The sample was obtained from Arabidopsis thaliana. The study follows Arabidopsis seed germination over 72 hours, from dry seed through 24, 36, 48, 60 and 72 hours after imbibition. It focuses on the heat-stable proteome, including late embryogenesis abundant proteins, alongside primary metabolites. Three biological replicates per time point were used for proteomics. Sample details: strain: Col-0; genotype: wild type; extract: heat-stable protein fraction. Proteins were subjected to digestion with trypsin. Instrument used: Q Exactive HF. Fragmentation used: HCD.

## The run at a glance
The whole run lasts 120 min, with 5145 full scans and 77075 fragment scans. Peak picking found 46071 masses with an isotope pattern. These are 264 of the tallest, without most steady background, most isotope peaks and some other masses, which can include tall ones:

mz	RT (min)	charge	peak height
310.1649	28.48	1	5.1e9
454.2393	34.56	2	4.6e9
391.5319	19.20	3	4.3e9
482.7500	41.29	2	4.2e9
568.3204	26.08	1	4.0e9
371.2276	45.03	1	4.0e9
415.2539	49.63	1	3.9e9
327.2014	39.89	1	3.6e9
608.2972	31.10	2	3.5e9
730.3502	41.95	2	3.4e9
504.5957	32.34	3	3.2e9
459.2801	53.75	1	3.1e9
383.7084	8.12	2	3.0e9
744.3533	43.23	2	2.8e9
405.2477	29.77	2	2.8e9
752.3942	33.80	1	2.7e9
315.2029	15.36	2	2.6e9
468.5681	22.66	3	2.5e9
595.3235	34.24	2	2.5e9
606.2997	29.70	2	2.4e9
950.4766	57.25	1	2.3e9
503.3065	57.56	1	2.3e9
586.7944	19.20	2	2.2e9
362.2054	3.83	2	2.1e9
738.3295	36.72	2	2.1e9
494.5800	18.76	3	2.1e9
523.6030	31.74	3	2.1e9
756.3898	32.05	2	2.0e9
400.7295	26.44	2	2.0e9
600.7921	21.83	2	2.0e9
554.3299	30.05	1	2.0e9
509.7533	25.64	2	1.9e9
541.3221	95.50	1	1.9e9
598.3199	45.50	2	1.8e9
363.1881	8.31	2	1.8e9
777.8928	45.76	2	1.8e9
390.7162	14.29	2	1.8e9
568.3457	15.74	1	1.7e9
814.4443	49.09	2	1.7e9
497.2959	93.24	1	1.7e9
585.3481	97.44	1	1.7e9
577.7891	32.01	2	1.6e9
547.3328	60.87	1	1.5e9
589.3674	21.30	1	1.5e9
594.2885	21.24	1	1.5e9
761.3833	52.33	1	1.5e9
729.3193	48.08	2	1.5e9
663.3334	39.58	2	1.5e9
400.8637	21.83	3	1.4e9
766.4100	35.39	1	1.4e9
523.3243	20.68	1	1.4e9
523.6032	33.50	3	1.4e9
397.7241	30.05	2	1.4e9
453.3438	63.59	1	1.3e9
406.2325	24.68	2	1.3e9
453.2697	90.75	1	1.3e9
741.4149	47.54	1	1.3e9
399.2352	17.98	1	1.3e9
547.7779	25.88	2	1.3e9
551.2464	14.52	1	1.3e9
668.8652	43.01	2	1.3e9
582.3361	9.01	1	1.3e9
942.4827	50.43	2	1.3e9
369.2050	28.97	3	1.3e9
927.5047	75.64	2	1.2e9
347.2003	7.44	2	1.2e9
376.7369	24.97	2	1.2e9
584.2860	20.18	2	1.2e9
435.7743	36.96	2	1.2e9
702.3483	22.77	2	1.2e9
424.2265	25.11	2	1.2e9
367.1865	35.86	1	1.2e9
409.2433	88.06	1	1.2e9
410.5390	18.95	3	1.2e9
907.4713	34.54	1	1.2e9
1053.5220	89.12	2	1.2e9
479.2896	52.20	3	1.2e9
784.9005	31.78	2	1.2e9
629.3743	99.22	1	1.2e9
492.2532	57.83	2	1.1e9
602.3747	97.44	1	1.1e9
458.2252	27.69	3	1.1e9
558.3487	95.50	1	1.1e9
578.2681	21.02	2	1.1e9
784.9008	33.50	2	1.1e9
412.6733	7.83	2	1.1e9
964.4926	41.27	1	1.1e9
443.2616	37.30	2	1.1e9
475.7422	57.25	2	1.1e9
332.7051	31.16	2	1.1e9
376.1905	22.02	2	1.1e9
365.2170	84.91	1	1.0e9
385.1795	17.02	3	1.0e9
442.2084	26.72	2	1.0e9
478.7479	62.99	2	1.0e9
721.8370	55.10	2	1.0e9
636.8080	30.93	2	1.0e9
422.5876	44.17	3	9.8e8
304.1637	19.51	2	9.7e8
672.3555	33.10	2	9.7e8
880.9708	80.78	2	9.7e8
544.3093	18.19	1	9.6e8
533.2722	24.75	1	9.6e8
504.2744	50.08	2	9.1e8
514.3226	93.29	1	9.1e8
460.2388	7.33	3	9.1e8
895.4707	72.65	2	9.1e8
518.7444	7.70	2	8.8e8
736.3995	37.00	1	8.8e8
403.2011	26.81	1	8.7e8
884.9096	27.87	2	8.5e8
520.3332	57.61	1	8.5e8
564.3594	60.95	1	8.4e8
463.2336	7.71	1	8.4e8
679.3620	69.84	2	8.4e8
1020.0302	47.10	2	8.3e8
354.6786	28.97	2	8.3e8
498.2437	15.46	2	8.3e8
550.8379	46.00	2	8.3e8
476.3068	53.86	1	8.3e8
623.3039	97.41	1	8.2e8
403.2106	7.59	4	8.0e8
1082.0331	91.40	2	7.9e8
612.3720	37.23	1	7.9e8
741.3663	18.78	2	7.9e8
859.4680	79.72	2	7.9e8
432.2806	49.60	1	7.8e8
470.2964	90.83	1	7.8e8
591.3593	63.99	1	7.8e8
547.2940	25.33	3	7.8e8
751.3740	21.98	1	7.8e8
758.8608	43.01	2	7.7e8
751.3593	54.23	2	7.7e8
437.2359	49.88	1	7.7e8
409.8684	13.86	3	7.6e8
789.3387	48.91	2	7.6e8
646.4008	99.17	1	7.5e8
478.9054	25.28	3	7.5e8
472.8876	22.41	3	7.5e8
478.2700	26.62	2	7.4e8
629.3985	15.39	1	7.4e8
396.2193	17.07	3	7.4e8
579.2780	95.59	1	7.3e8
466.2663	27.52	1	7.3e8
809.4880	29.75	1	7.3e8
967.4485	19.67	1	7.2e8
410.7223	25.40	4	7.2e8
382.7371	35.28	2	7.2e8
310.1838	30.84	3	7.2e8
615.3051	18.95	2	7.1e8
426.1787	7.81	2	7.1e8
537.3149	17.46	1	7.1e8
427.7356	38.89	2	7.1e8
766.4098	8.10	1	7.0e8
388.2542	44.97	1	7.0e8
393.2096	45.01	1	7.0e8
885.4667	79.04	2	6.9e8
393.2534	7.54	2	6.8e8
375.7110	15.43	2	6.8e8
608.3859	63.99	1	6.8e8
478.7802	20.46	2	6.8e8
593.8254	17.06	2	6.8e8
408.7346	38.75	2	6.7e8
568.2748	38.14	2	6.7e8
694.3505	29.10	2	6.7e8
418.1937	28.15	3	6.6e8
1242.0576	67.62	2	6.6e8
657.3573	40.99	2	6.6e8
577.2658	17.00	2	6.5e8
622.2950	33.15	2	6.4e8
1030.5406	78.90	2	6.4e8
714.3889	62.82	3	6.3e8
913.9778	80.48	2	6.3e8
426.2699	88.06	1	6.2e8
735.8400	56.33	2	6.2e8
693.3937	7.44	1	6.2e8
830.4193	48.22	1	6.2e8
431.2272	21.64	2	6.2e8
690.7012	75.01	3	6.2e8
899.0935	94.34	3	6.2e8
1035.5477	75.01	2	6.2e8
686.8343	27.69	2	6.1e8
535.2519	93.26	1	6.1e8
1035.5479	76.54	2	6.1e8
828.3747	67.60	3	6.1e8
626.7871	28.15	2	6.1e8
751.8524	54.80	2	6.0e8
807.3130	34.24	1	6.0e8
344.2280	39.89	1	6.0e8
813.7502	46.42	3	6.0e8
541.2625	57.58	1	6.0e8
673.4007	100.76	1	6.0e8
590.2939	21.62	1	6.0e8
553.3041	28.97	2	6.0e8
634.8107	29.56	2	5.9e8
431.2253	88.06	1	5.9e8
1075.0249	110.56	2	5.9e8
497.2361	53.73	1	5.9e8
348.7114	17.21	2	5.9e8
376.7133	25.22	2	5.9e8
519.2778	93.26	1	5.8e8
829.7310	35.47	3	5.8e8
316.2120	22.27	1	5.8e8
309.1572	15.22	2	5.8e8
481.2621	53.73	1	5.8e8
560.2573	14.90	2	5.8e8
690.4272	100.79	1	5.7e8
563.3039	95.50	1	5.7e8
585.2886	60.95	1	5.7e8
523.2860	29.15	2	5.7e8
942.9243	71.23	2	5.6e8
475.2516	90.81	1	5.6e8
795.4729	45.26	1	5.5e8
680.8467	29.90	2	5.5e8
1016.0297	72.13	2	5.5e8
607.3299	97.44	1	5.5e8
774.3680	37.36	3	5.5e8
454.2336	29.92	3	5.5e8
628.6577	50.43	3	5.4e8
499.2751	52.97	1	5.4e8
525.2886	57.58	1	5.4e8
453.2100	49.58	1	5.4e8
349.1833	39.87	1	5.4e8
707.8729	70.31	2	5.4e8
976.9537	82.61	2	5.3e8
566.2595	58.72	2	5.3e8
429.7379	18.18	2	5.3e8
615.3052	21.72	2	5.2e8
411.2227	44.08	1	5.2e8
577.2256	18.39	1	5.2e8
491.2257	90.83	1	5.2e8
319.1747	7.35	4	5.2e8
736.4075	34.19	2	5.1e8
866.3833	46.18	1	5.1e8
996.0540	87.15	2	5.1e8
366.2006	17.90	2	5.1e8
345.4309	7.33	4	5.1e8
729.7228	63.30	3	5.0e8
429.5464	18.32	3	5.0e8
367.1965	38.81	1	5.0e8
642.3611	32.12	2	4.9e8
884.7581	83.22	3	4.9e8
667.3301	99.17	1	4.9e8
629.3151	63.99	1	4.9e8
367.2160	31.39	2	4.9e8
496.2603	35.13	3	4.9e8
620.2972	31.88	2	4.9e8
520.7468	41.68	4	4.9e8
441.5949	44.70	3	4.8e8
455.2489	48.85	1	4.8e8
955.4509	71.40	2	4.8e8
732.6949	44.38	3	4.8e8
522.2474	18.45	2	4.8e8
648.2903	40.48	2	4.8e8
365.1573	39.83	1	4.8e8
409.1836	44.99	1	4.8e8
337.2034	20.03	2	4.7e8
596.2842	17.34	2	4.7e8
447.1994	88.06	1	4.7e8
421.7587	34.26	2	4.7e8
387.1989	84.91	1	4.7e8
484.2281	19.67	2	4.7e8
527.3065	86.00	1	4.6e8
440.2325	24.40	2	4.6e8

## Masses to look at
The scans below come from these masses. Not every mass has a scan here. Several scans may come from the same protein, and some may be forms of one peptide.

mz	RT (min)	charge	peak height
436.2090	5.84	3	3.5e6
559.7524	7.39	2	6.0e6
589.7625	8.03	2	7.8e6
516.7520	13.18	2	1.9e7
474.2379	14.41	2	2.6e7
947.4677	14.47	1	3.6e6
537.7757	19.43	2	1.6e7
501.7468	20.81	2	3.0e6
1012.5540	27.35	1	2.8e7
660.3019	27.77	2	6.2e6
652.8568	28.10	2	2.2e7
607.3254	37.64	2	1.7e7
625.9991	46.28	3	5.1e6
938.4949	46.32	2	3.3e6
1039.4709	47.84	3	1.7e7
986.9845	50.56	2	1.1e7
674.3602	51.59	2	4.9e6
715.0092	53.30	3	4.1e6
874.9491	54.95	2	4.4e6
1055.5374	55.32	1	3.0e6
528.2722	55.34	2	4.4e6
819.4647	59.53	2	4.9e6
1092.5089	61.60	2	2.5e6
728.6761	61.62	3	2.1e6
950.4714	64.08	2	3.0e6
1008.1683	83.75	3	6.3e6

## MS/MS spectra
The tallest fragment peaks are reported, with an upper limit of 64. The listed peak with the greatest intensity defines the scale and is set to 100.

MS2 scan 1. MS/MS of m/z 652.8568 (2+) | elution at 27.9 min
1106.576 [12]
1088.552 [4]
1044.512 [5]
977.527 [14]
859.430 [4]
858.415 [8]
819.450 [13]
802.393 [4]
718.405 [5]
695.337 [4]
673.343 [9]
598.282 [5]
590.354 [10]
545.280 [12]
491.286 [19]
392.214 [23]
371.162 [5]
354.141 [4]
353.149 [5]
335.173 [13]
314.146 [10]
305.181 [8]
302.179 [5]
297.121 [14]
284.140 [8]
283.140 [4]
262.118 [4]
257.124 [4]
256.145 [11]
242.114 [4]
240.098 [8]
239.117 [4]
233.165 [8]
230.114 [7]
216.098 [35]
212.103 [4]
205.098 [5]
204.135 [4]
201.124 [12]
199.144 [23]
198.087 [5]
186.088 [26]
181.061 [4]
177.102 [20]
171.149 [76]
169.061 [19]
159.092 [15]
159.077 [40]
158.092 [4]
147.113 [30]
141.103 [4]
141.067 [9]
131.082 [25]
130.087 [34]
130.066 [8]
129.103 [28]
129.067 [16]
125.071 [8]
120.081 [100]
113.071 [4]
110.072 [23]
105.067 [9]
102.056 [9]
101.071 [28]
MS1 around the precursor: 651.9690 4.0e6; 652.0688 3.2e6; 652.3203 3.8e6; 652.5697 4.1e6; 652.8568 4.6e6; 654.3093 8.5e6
Annotated peaks: 147.113 = y1 +K, 305.181 = y3 +GT, 392.214 = y4 +S, 491.286 = y5 +V, 590.354 = y6 +V, 718.405 = y7 +Q, 819.450 = y8 +T, 977.527 = y10 +GT, 1106.576 = y11 +E, 199.144 = b2 +VV, 129.103 = y1-H2O, 130.087 = y1-NH3, 1088.552 = y11-H2O, 545.280 = y11-NH3^2+, 171.149 = a2, 101.071 = imm. Q, 102.056 = imm. E
Proposed sequence: VVEGTTQVVSGTK (very strong, 99%)

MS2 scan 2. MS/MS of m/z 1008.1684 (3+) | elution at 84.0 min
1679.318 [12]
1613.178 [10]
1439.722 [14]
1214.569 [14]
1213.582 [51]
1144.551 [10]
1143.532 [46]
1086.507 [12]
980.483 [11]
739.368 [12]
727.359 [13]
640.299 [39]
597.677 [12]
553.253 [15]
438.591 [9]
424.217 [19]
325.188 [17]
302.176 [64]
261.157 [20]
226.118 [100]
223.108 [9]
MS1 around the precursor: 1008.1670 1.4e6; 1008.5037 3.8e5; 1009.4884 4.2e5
Annotated peaks: 261.157 = y2 +NK, 424.217 = y3 +Y, 553.253 = y4 +E, 640.299 = y5 +S, 739.368 = y6 +V, 1086.507 = y9 +EFA, 1143.532 = y10 +G, 1213.582 = b12, 980.483 = b10-NH3, 226.118 = internal PQ, 325.188 = internal PQV
Proposed sequence: VGGWSPISNVTDPQVVEIGEFAVSEYNK as its M+1 isotope (strong, 90%)

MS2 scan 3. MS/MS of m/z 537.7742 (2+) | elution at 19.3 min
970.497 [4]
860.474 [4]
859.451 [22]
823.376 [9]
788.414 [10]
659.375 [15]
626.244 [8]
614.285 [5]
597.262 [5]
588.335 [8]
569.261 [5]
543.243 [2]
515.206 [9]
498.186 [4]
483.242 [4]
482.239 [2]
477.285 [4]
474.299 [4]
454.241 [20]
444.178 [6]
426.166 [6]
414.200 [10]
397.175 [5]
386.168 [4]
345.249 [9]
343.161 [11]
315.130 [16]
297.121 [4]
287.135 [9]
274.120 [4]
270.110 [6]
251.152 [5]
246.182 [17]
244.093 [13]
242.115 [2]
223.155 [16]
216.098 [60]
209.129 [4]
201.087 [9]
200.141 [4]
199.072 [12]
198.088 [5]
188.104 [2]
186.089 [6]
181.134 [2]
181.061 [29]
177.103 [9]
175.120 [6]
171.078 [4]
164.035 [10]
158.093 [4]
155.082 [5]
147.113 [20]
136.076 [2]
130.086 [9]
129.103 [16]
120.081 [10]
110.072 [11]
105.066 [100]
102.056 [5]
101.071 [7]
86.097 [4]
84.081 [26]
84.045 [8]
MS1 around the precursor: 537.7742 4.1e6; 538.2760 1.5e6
Annotated peaks: 147.113 = y1 +K, 246.182 = y2 +V, 345.249 = y3 +V, 474.299 = y4 +E, 588.335 = y5 +N, 659.375 = y6 +A, 788.414 = y7 +E, 859.451 = y8 +A, 216.098 = b2 +SQ, 287.135 = b3 +A, 129.103 = y1-H2O, 130.086 = y1-NH3, 970.497 = y9-NH3, 198.088 = b2-H2O, 199.072 = b2-NH3, 270.110 = b3-NH3, 188.104 = a2, 297.121 = internal EAN-H2O, 315.130 = internal EAN, 343.161 = internal NEV, 386.168 = internal AEAN, 414.200 = internal ANEV, 84.045 = imm. E-H2O, 84.081 = imm. K-NH3, 101.071 = imm. Q, 102.056 = imm. E
Proposed sequence: SQAEANEVVK (very strong, 99%)

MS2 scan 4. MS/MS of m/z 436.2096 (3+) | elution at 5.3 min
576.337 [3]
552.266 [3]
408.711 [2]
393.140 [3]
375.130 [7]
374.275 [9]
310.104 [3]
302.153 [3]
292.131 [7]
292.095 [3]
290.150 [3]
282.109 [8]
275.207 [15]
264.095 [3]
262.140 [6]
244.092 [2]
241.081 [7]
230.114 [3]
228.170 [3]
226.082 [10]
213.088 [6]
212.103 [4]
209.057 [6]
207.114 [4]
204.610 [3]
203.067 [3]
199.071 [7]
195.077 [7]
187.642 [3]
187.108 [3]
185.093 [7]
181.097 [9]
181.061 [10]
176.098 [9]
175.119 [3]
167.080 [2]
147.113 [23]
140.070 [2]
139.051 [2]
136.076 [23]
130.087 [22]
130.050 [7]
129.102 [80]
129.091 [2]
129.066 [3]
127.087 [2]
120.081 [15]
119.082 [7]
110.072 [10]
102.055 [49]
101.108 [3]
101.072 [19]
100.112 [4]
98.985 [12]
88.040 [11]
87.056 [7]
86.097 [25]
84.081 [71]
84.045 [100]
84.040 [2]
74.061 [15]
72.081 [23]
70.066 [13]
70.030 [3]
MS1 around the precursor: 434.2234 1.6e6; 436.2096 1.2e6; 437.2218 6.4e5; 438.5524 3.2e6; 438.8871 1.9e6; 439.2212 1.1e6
Annotated peaks: 147.113 = y1 +K, 74.061 = y1^2+, 275.207 = y2 +K, 374.275 = y3 +V, 187.642 = y3^2+, 576.337 = y5 +SD, 244.092 = b2 +EN, 129.102 = y1-H2O, 130.087 = y1-NH3, 408.711 = y7-NH3^2+, 226.082 = b2-H2O, 102.055 = a1, 72.081 = imm. V, 84.045 = imm. E-H2O, 84.081 = imm. K-NH3, 87.056 = imm. N, 88.040 = imm. D, 101.072 = imm. Q, 101.108 = imm. K
Proposed sequence: ENETQESDVKK (strong, 95%)

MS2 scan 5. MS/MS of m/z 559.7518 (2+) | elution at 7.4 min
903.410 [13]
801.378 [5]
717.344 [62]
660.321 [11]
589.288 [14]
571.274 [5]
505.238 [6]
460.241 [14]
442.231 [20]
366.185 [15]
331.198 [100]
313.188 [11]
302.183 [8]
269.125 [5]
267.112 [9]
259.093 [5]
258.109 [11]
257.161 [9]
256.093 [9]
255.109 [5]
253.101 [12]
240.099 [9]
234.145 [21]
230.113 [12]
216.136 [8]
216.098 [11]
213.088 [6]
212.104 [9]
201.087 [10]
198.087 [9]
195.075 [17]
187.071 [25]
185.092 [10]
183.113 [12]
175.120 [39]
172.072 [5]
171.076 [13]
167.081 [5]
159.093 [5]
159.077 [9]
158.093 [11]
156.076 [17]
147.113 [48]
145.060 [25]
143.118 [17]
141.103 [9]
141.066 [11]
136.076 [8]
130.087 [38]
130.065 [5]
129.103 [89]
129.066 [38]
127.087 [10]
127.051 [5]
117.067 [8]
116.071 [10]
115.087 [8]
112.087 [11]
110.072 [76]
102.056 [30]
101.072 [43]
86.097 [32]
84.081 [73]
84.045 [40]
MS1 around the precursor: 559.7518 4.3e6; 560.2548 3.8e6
Annotated peaks: 147.113 = y1 +K, 234.145 = y2 +S, 331.198 = y3 +P, 460.241 = y4 +E, 589.288 = y5 +E, 660.321 = y6 +A, 717.344 = y7 +G, 903.410 = y9 +GE, 129.066 = b2 +AG, 216.098 = b3 +S, 129.103 = y1-H2O, 130.087 = y1-NH3, 216.136 = y2-H2O, 313.188 = y3-H2O, 442.231 = y4-H2O, 571.274 = y5-H2O, 198.087 = b3-H2O, 255.109 = b4-H2O, 101.072 = a2, 240.099 = internal EGA-H2O, 258.109 = internal EGA, 84.045 = imm. E-H2O, 84.081 = imm. K-NH3, 102.056 = imm. E
Proposed sequence: AGSGEGAEEPSK (very strong, 99%)

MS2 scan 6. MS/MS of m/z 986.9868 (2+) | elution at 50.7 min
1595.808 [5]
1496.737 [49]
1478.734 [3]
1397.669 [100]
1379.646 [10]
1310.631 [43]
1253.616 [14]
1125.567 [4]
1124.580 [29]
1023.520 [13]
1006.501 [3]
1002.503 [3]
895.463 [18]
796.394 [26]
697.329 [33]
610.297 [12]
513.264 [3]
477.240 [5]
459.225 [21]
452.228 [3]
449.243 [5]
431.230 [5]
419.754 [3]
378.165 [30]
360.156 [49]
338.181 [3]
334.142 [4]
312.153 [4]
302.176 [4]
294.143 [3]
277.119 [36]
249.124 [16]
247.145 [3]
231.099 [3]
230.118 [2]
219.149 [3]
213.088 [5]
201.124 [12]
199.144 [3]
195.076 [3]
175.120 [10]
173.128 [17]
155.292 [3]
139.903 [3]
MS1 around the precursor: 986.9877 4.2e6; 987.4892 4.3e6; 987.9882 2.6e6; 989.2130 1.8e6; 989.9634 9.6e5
Annotated peaks: 175.120 = y1 +R, 338.181 = y2 +Y, 452.228 = y3 +N, 610.297 = y5 +GT, 697.329 = y6 +S, 796.394 = y7 +V, 895.463 = y8 +V, 1023.520 = y9 +Q, 1124.580 = y10 +T, 1253.616 = y11 +E, 1310.631 = y12 +G, 1397.669 = y13 +S, 1496.737 = y14 +V, 1595.808 = y15 +V, 277.119 = b2 +FE, 378.165 = b3 +T, 477.240 = b4 +V, 1006.501 = y9-NH3, 1379.646 = y13-H2O, 1478.734 = y14-H2O, 360.156 = b3-H2O, 459.225 = b4-H2O, 249.124 = a2, 449.243 = a4, 173.128 = internal TV-CO, 199.144 = internal VV, 201.124 = internal TV, 213.088 = internal ET-H2O, 231.099 = internal ET
Proposed sequence: FETVVSGETQVVSGTNYR (very strong, 99%)

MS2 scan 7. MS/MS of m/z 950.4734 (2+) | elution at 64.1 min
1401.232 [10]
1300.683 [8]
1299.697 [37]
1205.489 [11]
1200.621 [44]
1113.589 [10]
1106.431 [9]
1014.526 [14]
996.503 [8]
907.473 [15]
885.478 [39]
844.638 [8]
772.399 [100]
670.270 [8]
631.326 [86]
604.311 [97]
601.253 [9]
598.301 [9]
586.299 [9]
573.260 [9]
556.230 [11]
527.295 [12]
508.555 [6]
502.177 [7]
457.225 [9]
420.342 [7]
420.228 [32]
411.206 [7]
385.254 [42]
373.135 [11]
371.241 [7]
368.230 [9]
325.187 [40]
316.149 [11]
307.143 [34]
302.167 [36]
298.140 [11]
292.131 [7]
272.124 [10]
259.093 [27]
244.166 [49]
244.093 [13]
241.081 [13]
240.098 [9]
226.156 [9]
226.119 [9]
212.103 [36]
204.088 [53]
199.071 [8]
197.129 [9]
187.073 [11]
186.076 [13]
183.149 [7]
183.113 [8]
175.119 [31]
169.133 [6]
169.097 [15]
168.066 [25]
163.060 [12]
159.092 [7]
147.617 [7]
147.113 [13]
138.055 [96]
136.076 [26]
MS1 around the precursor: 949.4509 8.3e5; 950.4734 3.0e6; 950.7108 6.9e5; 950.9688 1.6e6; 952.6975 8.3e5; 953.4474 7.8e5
Annotated peaks: 147.113 = y1 +K, 420.228 = y3 +SW, 604.311 = y5 +PS, 772.399 = y7 +PA, 885.478 = y8 +L, 1014.526 = y9 +E, 1113.589 = y10 +V, 1200.621 = y11 +S, 1299.697 = y12 +V, 244.093 = b3 +GGE, 373.135 = b4 +E, 502.177 = b5 +E, 601.253 = b6 +V, 586.299 = y5-H2O, 272.124 = internal PSS, 298.140 = internal SVE-H2O, 316.149 = internal SVE, 159.092 = imm. W
Proposed sequence: GGEEEVVSVELPAPSSWK (very strong, 99%)

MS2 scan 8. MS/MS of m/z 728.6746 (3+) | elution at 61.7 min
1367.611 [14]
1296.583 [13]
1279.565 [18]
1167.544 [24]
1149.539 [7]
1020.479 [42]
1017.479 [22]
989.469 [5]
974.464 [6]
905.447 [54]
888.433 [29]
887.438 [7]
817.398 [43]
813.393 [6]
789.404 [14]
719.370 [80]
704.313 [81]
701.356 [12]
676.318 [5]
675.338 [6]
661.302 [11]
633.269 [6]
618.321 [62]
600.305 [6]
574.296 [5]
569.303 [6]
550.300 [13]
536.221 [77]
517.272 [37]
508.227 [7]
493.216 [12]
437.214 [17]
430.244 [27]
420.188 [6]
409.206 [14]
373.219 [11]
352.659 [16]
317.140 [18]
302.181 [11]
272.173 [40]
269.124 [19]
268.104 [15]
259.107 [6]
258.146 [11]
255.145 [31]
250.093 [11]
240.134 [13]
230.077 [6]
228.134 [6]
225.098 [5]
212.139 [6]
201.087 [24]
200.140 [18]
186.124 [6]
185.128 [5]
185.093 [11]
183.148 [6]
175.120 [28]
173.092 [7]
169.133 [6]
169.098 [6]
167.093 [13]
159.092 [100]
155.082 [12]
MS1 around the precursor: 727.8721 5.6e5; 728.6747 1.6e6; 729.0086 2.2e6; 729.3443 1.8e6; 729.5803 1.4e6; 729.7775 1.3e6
Annotated peaks: 175.120 = y1 +R, 272.173 = y2 +P, 373.219 = y3 +T, 430.244 = y4 +G, 517.272 = y5 +S, 618.321 = y6 +T, 719.370 = y7 +T, 905.447 = y8 +W, 1020.479 = y9 +D, 1167.544 = y10 +F, 1296.583 = y11 +E, 1367.611 = y12 +A, 268.104 = b2 +(+43.01)-SH, 536.221 = b5 +PGN, 633.269 = b6 +P, 317.140 = b6^2+, 704.313 = b7 +A, 352.659 = b7^2+, 817.398 = b8 +I, 409.206 = b8^2+, 888.433 = b9 +A, 1017.479 = b10 +E, 1279.565 = b12 +FD, 255.145 = y2-NH3, 600.305 = y6-H2O, 701.356 = y7-H2O, 887.438 = y8-H2O, 1149.539 = y10-H2O, 250.093 = b2-H2O, 508.227 = a5, 676.318 = a7, 789.404 = a8, 155.082 = internal PG, 169.098 = internal PA, 173.092 = internal AE-CO, 185.128 = internal AI, 201.087 = internal AE, 269.124 = internal PGN, 437.214 = internal PGNPA, 550.300 = internal PGNPAI, 159.092 = imm. W
Proposed sequence: (+43.01)-SHPGNPAIAEFDWTTSGTPR (strong, 85%)

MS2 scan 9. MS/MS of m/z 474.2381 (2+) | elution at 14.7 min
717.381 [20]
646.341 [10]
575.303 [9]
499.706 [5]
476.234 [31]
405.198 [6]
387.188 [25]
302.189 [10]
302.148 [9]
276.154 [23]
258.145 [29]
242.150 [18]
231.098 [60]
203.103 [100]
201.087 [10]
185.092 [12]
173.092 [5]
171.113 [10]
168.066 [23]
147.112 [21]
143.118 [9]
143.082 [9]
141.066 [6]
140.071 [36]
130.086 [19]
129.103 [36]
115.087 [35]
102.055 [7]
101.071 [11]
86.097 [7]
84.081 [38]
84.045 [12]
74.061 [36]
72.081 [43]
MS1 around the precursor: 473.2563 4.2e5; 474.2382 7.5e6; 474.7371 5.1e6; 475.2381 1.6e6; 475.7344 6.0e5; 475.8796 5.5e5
Annotated peaks: 147.112 = y1 +K, 276.154 = y2 +E, 405.198 = y3 +E, 476.234 = y4 +A, 575.303 = y5 +V, 646.341 = y6 +A, 717.381 = y7 +A, 231.098 = b2 +TE, 129.103 = y1-H2O, 130.086 = y1-NH3, 258.145 = y2-H2O, 387.188 = y3-H2O, 74.061 = a1, 203.103 = a2, 115.087 = internal AA-CO, 143.082 = internal AA, 143.118 = internal AV-CO, 171.113 = internal AV, 173.092 = internal EA-CO, 201.087 = internal EA, 242.150 = internal AAV, 72.081 = imm. V, 84.045 = imm. E-H2O, 84.081 = imm. K-NH3, 102.055 = imm. E
Proposed sequence: TEAAVAEEK (very strong, 99%)

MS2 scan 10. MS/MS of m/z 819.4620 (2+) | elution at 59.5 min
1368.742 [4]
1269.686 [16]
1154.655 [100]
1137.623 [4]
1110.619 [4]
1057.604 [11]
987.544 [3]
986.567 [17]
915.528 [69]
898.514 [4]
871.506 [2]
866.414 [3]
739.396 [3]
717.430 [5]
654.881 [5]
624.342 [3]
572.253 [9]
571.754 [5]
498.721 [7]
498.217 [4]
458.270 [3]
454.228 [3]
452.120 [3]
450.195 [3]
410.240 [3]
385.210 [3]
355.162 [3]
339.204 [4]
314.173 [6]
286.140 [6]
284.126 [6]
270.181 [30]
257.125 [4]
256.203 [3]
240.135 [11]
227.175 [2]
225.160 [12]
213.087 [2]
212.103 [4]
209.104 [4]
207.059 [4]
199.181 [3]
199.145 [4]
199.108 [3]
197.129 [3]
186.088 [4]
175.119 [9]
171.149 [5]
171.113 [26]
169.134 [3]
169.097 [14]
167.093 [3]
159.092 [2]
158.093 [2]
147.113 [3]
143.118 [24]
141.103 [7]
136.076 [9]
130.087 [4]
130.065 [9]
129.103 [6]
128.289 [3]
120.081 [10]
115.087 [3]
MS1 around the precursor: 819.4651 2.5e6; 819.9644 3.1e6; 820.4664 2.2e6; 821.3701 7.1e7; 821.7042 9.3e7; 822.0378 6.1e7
Annotated peaks: 175.119 = y1 +R, 717.430 = y6, 915.528 = y8 +PT, 458.270 = y8^2+, 986.567 = y9 +A, 1057.604 = y10 +A, 1154.655 = y11 +P, 1269.686 = y12 +D, 1368.742 = y13 +V, 171.113 = b2 +GL, 270.181 = b3 +V, 158.093 = y1-NH3, 1137.623 = y11-NH3, 143.118 = a2, 141.103 = internal PA-CO, 169.097 = internal PA, 171.149 = internal VV-CO, 199.108 = internal PT, 199.145 = internal VV, 213.087 = internal DP, 240.135 = internal PAA, 284.126 = internal DPA, 314.173 = internal VVD, 355.162 = internal DPAA
Proposed sequence: GLVVDPAAPTTSIQLR (very strong, 99%)

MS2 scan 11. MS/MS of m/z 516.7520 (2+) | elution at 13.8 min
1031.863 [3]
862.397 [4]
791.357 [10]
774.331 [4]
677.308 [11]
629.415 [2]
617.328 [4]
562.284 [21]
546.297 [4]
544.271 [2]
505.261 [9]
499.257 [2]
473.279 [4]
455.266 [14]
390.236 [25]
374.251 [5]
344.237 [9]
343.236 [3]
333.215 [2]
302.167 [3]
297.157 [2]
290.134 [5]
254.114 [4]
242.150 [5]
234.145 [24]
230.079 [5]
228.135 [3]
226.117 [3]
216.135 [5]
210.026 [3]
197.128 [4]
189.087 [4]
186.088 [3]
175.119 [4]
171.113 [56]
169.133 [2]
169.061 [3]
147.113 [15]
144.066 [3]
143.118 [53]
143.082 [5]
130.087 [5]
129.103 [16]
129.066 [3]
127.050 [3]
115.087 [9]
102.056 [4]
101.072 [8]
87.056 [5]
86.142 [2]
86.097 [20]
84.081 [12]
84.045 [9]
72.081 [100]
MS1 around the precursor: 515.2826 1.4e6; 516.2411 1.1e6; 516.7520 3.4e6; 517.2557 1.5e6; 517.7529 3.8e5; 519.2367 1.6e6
Annotated peaks: 147.113 = y1 +K, 234.145 = y2 +S, 333.215 = y3 +V, 390.236 = y4 +G, 505.261 = y5 +D, 562.284 = y6 +G, 677.308 = y7 +D, 791.357 = y8 +N, 862.397 = y9 +A, 171.113 = b2 +VA, 242.150 = b3 +A, 129.103 = y1-H2O, 130.087 = y1-NH3, 216.135 = y2-H2O, 544.271 = y6-H2O, 774.331 = y8-NH3, 143.118 = a2, 115.087 = internal AA-CO, 143.082 = internal AA, 186.088 = internal AN, 230.079 = internal ND, 72.081 = imm. V, 84.081 = imm. K-NH3, 87.056 = imm. N
Proposed sequence: VAANDGDGVSK (very strong, 99%)

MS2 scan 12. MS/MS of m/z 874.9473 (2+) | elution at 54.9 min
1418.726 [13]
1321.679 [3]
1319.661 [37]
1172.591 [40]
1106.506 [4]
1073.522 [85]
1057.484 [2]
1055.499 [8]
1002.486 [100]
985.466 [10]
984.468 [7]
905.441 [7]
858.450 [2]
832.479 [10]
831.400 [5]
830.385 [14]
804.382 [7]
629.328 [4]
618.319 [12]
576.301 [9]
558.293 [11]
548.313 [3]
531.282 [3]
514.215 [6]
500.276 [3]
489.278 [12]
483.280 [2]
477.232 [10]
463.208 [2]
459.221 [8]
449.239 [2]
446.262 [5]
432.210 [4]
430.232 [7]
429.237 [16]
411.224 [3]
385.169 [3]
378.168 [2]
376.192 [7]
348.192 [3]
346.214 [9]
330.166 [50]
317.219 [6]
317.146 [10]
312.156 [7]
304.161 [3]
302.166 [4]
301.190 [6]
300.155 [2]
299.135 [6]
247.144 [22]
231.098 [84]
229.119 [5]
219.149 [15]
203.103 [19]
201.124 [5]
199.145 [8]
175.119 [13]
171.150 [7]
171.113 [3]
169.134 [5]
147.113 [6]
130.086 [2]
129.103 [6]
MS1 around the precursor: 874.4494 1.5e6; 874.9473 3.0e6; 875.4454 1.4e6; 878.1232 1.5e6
Annotated peaks: 175.119 = y1 +R, 376.192 = y3 +SN, 489.278 = y4 +I, 618.319 = y5 +E, 804.382 = y7 +GE, 905.441 = y8 +T, 1002.486 = y9 +P, 1073.522 = y10 +A, 1172.591 = y11 +V, 1319.661 = y12 +F, 1418.726 = y13 +V, 231.098 = b2 +TE, 330.166 = b3 +V, 429.237 = b4 +V, 576.301 = b5 +F, 984.468 = y9-H2O, 985.466 = y9-NH3, 312.156 = b3-H2O, 411.224 = b4-H2O, 558.293 = b5-H2O, 203.103 = a2, 171.113 = internal VA, 171.150 = internal VV-CO, 199.145 = internal VV, 201.124 = internal IS, 219.149 = internal VF-CO, 229.119 = internal EV, 247.144 = internal VF, 346.214 = internal VVF, 385.169 = internal PTGE, 514.215 = internal PTGEE
Proposed sequence: TEVVFVAPTGEEISNR as its M+1 isotope (very strong, 99%)

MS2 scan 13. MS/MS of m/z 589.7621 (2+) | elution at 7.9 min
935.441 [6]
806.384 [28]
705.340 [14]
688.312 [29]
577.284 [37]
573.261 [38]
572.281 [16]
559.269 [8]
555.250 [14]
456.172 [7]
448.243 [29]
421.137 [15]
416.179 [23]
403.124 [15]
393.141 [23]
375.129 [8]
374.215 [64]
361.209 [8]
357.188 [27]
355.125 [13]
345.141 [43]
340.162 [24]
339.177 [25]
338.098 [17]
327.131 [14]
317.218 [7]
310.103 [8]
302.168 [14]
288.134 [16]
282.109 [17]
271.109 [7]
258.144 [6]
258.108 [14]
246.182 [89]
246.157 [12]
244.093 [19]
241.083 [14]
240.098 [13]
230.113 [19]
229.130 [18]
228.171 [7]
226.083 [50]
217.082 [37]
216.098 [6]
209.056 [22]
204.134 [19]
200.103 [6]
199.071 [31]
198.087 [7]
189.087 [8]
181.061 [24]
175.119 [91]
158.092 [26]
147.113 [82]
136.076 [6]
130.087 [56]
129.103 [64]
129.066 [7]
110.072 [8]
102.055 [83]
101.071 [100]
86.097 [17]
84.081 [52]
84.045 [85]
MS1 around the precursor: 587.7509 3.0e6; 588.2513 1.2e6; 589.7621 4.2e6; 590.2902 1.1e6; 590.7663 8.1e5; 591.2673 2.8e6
Compared with scan 4, the neutral mass is about 128.10 Da lighter. Shared peaks include that scan's b2 and y1. Shifted by that mass: that scan's y3 to 246.182 (y2 here), y5 to 448.243 (y4 here).
Annotated peaks: 147.113 = y1 +K, 246.182 = y2 +V, 361.209 = y3 +D, 448.243 = y4 +S, 577.284 = y5 +E, 705.340 = y6 +Q, 806.384 = y7 +T, 935.441 = y8 +E, 244.093 = b2 +EN, 129.103 = y1-H2O, 130.087 = y1-NH3, 228.171 = y2-H2O, 559.269 = y5-H2O, 688.312 = y6-NH3, 226.083 = b2-H2O, 355.125 = b3-H2O, 456.172 = b4-H2O, 102.055 = a1, 216.098 = a2, 345.141 = a3, 84.045 = imm. E-H2O, 84.081 = imm. K-NH3, 101.071 = imm. Q
Proposed sequence: ENETQESDVK (very strong, 99%)

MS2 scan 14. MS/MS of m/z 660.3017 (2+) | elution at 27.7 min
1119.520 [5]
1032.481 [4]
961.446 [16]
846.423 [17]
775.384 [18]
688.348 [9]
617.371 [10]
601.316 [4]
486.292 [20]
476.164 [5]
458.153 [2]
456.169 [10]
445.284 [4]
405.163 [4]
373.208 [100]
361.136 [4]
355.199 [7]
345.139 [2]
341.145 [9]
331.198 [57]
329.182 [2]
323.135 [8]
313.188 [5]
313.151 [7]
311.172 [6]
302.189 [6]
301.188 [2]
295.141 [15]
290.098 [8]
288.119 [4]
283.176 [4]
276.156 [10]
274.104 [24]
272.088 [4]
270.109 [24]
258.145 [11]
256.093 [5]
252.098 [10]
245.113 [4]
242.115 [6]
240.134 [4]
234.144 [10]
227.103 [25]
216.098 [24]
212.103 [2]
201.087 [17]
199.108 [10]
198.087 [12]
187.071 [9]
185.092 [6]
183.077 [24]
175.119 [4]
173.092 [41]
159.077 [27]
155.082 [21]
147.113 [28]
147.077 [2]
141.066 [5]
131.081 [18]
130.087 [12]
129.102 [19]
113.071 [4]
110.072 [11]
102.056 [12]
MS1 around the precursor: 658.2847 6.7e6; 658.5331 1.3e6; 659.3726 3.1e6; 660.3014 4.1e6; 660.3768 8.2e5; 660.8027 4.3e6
Annotated peaks: 147.113 = y1 +K, 276.156 = y2 +E, 373.208 = y3 +P, 486.292 = y4 +L, 601.316 = y5 +D, 688.348 = y6 +S, 775.384 = y7 +S, 846.423 = y8 +A, 961.446 = y9 +D, 1032.481 = y10 +A, 1119.520 = y11 +S, 201.087 = b2 +EA, 288.119 = b3 +S, 129.102 = y1-H2O, 130.087 = y1-NH3, 258.145 = y2-H2O, 355.199 = y3-H2O, 183.077 = b2-H2O, 270.109 = b3-H2O, 341.145 = b4-H2O, 456.169 = b5-H2O, 102.056 = a1, 173.092 = a2, 131.081 = internal AS-CO, 141.066 = internal AS-H2O, 159.077 = internal AS, 187.071 = internal AD, 199.108 = internal PE-CO, 227.103 = internal PE, 256.093 = internal SAD-H2O, 272.088 = internal SSD-H2O, 274.104 = internal SAD, 290.098 = internal SSD, 345.139 = internal ASAD, 361.136 = internal DASS
Proposed sequence: EASADASSDLPEK (very strong, 99%)

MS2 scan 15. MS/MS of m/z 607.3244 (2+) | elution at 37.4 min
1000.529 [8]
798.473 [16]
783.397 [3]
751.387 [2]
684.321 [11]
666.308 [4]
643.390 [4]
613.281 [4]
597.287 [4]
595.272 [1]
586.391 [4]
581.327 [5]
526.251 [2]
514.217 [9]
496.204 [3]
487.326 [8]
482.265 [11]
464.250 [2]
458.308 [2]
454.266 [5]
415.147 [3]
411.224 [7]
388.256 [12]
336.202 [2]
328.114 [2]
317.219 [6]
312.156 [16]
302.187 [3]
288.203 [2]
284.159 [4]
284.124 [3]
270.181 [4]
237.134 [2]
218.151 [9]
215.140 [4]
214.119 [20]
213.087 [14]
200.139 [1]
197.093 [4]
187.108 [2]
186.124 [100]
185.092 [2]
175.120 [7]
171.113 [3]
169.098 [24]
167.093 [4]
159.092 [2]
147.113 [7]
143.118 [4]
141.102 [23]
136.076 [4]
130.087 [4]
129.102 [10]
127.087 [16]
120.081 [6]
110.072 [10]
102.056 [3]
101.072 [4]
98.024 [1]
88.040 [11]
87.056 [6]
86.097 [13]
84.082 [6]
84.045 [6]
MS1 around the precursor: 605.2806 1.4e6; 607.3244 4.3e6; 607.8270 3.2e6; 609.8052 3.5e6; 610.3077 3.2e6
Annotated peaks: 147.113 = y1 +K, 218.151 = y2 +A, 317.219 = y3 +V, 388.256 = y4 +A, 487.326 = y5 +V, 586.391 = y6 +V, 798.473 = y8 +PD, 1000.529 = y10 +SD, 214.119 = b2 +NV, 129.102 = y1-H2O, 130.087 = y1-NH3, 200.139 = y2-H2O, 197.093 = b2-NH3, 284.124 = b3-NH3, 496.204 = b5-NH3, 87.056 = a1, 186.124 = a2, 143.118 = internal VA-CO, 169.098 = internal VS-H2O, 171.113 = internal VA, 185.092 = internal DP-CO, 187.108 = internal VS, 213.087 = internal DP, 270.181 = internal VVA, 312.156 = internal PDV, 328.114 = internal DPD, 411.224 = internal PDVV, 415.147 = internal SDPD, 482.265 = internal PDVVA, 581.327 = internal PDVVAV, 84.082 = imm. K-NH3, 88.040 = imm. D
Proposed sequence: NVSDPDVVAVAK (very strong, 99%)

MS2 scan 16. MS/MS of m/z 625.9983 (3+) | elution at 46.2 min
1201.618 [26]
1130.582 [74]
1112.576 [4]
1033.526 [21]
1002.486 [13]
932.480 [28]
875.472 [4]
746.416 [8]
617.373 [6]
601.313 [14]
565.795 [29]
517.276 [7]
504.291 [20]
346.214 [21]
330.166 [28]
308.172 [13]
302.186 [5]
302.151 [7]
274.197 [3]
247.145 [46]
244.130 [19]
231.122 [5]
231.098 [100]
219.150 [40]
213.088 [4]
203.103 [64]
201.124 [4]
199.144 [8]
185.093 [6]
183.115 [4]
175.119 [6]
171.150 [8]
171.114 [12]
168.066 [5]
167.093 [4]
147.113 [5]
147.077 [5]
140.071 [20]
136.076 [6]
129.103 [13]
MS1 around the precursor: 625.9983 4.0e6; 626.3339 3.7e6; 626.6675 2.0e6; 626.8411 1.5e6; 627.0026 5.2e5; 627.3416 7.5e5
Annotated peaks: 147.113 = y1 +K, 504.291 = y4 +SNR, 617.373 = y5 +I, 932.480 = y8 +GEE, 1033.526 = y9 +T, 565.795 = y10^2+ +P, 1201.618 = y11 +A, 601.313 = y11^2+, 231.098 = b2 +TE, 330.166 = b3 +V, 1130.582 = b11, 129.103 = y1-H2O, 213.088 = b2-H2O, 203.103 = a2, 171.114 = internal VA, 171.150 = internal VV-CO, 183.115 = internal IS-H2O, 199.144 = internal VV, 201.124 = internal IS, 219.150 = internal VF-CO, 247.145 = internal VF, 346.214 = internal VVF
Proposed sequence: TEVVFVAPTGEEISNRK (very strong, 99%)

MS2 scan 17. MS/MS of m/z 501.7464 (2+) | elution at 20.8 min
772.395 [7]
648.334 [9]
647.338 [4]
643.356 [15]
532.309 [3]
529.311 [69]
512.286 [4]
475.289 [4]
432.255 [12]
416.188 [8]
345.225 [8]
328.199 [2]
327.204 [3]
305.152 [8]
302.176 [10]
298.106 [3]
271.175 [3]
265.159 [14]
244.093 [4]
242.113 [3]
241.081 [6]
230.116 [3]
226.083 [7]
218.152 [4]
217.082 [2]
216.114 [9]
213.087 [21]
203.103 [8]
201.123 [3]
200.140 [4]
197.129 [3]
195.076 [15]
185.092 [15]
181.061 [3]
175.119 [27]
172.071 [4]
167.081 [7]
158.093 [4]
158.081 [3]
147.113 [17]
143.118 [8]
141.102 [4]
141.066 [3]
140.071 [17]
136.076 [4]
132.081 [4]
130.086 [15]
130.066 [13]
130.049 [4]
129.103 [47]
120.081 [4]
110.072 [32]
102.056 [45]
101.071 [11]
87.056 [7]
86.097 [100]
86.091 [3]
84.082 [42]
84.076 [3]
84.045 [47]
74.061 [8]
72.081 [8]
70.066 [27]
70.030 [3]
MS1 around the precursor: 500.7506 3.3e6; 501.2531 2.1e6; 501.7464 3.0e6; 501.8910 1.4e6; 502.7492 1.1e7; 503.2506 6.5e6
Annotated peaks: 175.119 = y1 +R, 345.225 = y3 +GI, 432.255 = y4 +S, 529.311 = y5 +P, 265.159 = y5^2+, 643.356 = y6 +N, 772.395 = y7 +E, 158.093 = y1-NH3, 271.175 = y2-NH3, 328.199 = y3-NH3, 512.286 = y5-NH3, 213.087 = b2-H2O, 102.056 = a1, 203.103 = a2, 167.081 = internal PS-H2O, 185.092 = internal PS, 226.083 = internal EN-H2O, 242.113 = internal PSG, 244.093 = internal EN, 70.066 = imm. P, 74.061 = imm. T, 84.045 = imm. E-H2O, 86.097 = imm. L/I, 87.056 = imm. N
Proposed sequence: ETENPSGIR (strong, 95%)

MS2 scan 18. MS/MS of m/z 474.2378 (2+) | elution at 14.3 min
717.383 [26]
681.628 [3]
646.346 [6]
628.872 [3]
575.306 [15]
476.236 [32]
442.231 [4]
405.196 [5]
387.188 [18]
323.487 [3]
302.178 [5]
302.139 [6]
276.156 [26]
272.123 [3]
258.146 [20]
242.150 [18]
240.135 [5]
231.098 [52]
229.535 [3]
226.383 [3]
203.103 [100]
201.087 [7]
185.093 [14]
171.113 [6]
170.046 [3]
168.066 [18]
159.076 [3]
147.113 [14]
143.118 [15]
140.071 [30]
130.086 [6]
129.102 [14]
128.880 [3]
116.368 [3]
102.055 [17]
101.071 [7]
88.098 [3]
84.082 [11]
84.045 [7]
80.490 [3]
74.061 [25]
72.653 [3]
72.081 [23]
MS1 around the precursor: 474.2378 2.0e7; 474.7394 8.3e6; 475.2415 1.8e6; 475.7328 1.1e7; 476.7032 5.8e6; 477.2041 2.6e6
Same precursor as scan 9 and at about the same time. The peaks in common include that scan's b2, y1, y2, y3, y4, y5, y6 and y7.
Annotated peaks: 147.113 = y1 +K, 276.156 = y2 +E, 405.196 = y3 +E, 476.236 = y4 +A, 575.306 = y5 +V, 646.346 = y6 +A, 717.383 = y7 +A, 231.098 = b2 +TE, 302.139 = b3 +A, 129.102 = y1-H2O, 130.086 = y1-NH3, 258.146 = y2-H2O, 387.188 = y3-H2O, 74.061 = a1, 203.103 = a2, 143.118 = internal AV-CO, 171.113 = internal AV, 201.087 = internal EA, 242.150 = internal AAV, 272.123 = internal EAA, 72.081 = imm. V, 84.045 = imm. E-H2O, 84.082 = imm. K-NH3, 102.055 = imm. E
Proposed sequence: TEAAVAEEK (very strong, 99%)

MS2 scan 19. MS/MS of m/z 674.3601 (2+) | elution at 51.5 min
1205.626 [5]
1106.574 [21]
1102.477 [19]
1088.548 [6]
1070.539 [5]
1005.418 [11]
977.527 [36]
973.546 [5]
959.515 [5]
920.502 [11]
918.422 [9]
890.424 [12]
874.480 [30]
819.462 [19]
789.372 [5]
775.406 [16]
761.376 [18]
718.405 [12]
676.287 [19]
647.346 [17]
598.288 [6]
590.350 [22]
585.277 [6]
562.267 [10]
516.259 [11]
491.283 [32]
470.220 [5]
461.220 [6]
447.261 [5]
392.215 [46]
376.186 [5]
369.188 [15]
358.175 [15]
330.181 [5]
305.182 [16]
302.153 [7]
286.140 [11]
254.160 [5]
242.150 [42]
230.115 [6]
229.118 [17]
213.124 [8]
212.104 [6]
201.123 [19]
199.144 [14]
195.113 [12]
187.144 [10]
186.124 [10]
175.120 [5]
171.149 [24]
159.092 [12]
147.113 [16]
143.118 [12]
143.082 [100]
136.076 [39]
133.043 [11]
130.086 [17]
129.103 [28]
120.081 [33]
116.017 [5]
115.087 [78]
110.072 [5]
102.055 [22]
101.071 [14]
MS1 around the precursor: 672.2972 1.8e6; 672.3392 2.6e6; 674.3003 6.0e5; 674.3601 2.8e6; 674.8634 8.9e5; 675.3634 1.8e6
Against scan 1, this peptide measures about 43.01 Da heavier. Recurring here: that scan's y3, y4, y5, y6, y7, y8, y10 and y11. Moved by the same mass: that scan's b2 to 242.150.
Annotated peaks: 147.113 = y1 +K, 305.182 = y3 +GT, 392.215 = y4 +S, 491.283 = y5 +V, 590.350 = y6 +V, 718.405 = y7 +Q, 819.462 = y8 +T, 920.502 = y9 +T, 977.527 = y10 +G, 1106.574 = y11 +E, 1205.626 = y12 +V, 143.082 = b1 +(+43.01)-V, 242.150 = b2 +V, 129.103 = y1-H2O, 130.086 = y1-NH3, 959.515 = y10-H2O, 1088.548 = y11-H2O, 115.087 = a1, 171.149 = internal VV-CO, 199.144 = internal VV, 201.123 = internal VE-CO, 212.104 = internal TQ-H2O, 229.118 = internal VE, 230.115 = internal TQ, 286.140 = internal VEG, 101.071 = imm. Q, 102.055 = imm. E
Proposed sequence: (+43.01)-VVEGTTQVVSGTK (strong, 85%)

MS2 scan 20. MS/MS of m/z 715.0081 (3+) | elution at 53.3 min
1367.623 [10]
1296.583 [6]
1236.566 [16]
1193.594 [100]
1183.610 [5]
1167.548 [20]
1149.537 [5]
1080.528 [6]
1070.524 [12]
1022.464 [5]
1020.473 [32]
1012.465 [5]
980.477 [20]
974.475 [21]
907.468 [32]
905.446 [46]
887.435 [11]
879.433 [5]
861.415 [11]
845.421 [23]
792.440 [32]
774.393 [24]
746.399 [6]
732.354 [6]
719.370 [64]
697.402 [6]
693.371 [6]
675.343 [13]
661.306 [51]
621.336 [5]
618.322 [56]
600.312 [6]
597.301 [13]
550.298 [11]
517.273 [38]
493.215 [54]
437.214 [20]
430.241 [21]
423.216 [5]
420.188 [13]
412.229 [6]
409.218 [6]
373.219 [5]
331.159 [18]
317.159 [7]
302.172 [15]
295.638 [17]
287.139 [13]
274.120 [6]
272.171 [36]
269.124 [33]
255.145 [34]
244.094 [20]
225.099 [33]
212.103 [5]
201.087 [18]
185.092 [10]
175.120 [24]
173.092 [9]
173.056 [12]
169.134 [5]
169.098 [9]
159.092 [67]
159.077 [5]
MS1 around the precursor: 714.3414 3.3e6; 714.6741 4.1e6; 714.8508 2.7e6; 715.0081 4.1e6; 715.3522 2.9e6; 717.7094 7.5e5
Annotated peaks: 175.120 = y1 +R, 272.171 = y2 +P, 373.219 = y3 +T, 430.241 = y4 +G, 517.273 = y5 +S, 618.322 = y6 +T, 719.370 = y7 +T, 905.446 = y8 +W, 1020.473 = y9 +D, 1167.548 = y10 +F, 1296.583 = y11 +E, 1367.623 = y12 +A, 225.099 = b2 +SH, 493.215 = b5 +PGN, 295.638 = b6^2+ +P, 661.306 = b7 +A, 331.159 = b7^2+, 774.393 = b8 +I, 845.421 = b9 +A, 423.216 = b9^2+, 974.475 = b10 +E, 1236.566 = b12 +FD, 255.145 = y2-NH3, 412.229 = y4-H2O, 600.312 = y6-H2O, 887.435 = y8-H2O, 1149.537 = y10-H2O, 732.354 = y13-NH3^2+, 746.399 = a8, 159.077 = internal GT, 169.098 = internal PA, 173.092 = internal AE-CO, 201.087 = internal AE, 212.103 = internal NP, 269.124 = internal PGN, 437.214 = internal PGNPA, 550.298 = internal PGNPAI, 159.092 = imm. W
Proposed sequence: SHPGNPAIAEFDWTTSGTPR as its M+2 isotope (very strong, 99%)

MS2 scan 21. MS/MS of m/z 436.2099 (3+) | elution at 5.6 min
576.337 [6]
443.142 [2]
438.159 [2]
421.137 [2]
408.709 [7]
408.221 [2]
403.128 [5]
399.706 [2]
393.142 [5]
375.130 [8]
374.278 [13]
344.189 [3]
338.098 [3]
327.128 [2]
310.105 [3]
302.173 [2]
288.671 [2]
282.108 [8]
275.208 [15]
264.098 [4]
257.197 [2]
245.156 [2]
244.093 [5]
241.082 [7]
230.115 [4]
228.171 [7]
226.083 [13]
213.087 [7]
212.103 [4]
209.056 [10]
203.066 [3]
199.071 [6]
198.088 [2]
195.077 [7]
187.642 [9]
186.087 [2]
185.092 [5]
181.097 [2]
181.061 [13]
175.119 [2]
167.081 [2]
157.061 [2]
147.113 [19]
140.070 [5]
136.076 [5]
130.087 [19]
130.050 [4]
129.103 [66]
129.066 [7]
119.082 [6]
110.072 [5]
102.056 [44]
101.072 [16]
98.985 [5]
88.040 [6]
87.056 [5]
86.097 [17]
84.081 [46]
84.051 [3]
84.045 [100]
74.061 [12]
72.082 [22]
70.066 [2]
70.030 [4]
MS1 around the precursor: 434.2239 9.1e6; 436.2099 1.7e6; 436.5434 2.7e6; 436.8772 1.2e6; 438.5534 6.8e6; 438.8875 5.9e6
The same precursor as scan 4 and at about the same time. Shared peaks include scan 4's b2, y1, y1^2+, y2, y3, y3^2+ and y5.
Annotated peaks: 147.113 = y1 +K, 74.061 = y1^2+, 275.208 = y2 +K, 374.278 = y3 +V, 187.642 = y3^2+, 245.156 = y4^2+ +D, 576.337 = y5 +S, 288.671 = y5^2+, 244.093 = b2 +EN, 129.103 = y1-H2O, 130.087 = y1-NH3, 257.197 = y2-H2O, 344.189 = y6-H2O^2+, 408.221 = y7-H2O^2+, 408.709 = y7-NH3^2+, 226.083 = b2-H2O, 102.056 = a1, 72.082 = imm. V, 84.045 = imm. E-H2O, 84.081 = imm. K-NH3, 87.056 = imm. N, 88.040 = imm. D, 101.072 = imm. Q
Proposed sequence: ENETQESDVKK (very strong, 99%)

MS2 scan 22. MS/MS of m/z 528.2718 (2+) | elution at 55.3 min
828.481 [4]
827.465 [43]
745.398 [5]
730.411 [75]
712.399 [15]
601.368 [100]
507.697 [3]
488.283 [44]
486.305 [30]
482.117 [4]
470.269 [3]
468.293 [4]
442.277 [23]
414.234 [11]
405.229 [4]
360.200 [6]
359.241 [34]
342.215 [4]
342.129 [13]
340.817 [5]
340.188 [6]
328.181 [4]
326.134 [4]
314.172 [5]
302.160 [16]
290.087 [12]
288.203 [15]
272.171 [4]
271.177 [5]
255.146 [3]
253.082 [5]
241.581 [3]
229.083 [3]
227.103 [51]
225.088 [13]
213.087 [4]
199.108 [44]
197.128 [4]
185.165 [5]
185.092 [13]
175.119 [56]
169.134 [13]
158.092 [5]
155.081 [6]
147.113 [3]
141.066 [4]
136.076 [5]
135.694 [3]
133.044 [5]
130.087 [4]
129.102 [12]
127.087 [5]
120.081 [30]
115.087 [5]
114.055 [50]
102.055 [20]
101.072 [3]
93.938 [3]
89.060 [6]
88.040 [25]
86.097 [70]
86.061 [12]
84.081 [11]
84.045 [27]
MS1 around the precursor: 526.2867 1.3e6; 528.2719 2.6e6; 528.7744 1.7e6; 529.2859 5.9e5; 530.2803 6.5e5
Annotated peaks: 175.119 = y1 +R, 288.203 = y2 +I, 359.241 = y3 +A, 488.283 = y4 +E, 601.368 = y5 +L, 730.411 = y6 +E, 827.465 = y7 +P, 414.234 = y7^2+, 114.055 = b1 +(+42.01)-A, 229.083 = b2 +D, 326.134 = b3 +P, 158.092 = y1-NH3, 271.177 = y2-NH3, 342.215 = y3-NH3, 470.269 = y4-H2O, 712.399 = y6-H2O, 405.229 = y7-H2O^2+, 86.061 = a1, 185.092 = internal DP-CO, 199.108 = internal PE-CO, 213.087 = internal DP, 227.103 = internal PE, 314.172 = internal LEA, 340.188 = internal PEL, 342.129 = internal DPE, 84.045 = imm. E-H2O, 86.097 = imm. L/I, 88.040 = imm. D, 102.055 = imm. E
Proposed sequence: (+42.01)-ADPELEAIR (very strong, 99%)

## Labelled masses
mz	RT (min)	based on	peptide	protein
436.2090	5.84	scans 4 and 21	ENETQESDVKK	MBD10
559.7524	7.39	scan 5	AGSGEGAEEPSK	MBD10
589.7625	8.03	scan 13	ENETQESDVK	MBD10
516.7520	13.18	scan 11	VAANDGDGVSK	CYS5
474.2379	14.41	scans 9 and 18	TEAAVAEEK	MBD10
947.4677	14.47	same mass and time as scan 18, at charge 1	TEAAVAEEK	MBD10
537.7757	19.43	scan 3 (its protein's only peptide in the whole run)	SQAEANEVVK	M10 (rests on one peptide)
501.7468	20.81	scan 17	ETENPSGIR	PUX5
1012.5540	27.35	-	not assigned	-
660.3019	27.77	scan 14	EASADASSDLPEK	MOS11
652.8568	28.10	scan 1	VVEGTTQVVSGTK	CYS4
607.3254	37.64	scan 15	NVSDPDVVAVAK	CYS4
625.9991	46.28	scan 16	TEVVFVAPTGEEISNRK	MBD11
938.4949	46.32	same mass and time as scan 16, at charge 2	TEVVFVAPTGEEISNRK	MBD11
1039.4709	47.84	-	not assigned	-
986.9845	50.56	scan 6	FETVVSGETQVVSGTNYR	CYS5
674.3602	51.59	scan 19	(+43.01)-VVEGTTQVVSGTK	CYS4
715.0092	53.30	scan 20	SHPGNPAIAEFDWTTSGTPR as its M+2 isotope	MBD11
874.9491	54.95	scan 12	TEVVFVAPTGEEISNR as its M+1 isotope	MBD11
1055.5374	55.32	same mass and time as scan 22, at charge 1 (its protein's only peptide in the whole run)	(+42.01)-ADPELEAIR	Uncharacterized protein (A0A178W4B8) (rests on one peptide)
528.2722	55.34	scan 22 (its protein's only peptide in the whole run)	(+42.01)-ADPELEAIR	Uncharacterized protein (A0A178W4B8) (rests on one peptide)
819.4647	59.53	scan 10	GLVVDPAAPTTSIQLR	PUX5
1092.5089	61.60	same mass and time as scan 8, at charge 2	(+43.01)-SHPGNPAIAEFDWTTSGTPR	MBD11
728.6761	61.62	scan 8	(+43.01)-SHPGNPAIAEFDWTTSGTPR	MBD11
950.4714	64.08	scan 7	GGEEEVVSVELPAPSSWK	MBD11
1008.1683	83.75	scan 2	VGGWSPISNVTDPQVVEIGEFAVSEYNK as its M+1 isotope	CYS5

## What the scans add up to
- Scans 1, 15 and 19: 2 peptides of Cysteine proteinase inhibitor 4 (CYS4, Q84WT8). These scans cover residues 37-48 and 67-79 of its 117 residues.
- Scans 2, 6 and 11: 3 peptides of Cysteine proteinase inhibitor 5 (CYS5, Q41916). These scans cover residues 28-55, 63-80 and 83-93 of its 122 residues.
- Scans 4, 5, 9, 13, 18 and 21: 4 peptides of Methyl-CpG-binding domain-containing protein 10 (MBD10, Q9XI36). These scans cover residues 226-237 and 335-354 of its 384 residues.
- Scans 7, 8, 12, 16 and 20: 4 peptides of Methyl-CpG-binding domain-containing protein 11 (MBD11, Q9LW00). These scans cover residues 2-19, 33-49 and 57-76 of its 254 residues.
- Scans 10 and 17: 2 peptides of Plant UBX domain-containing protein 5 (PUX5, Q7Y175). These scans cover residues 116-124 and 338-353 of its 421 residues.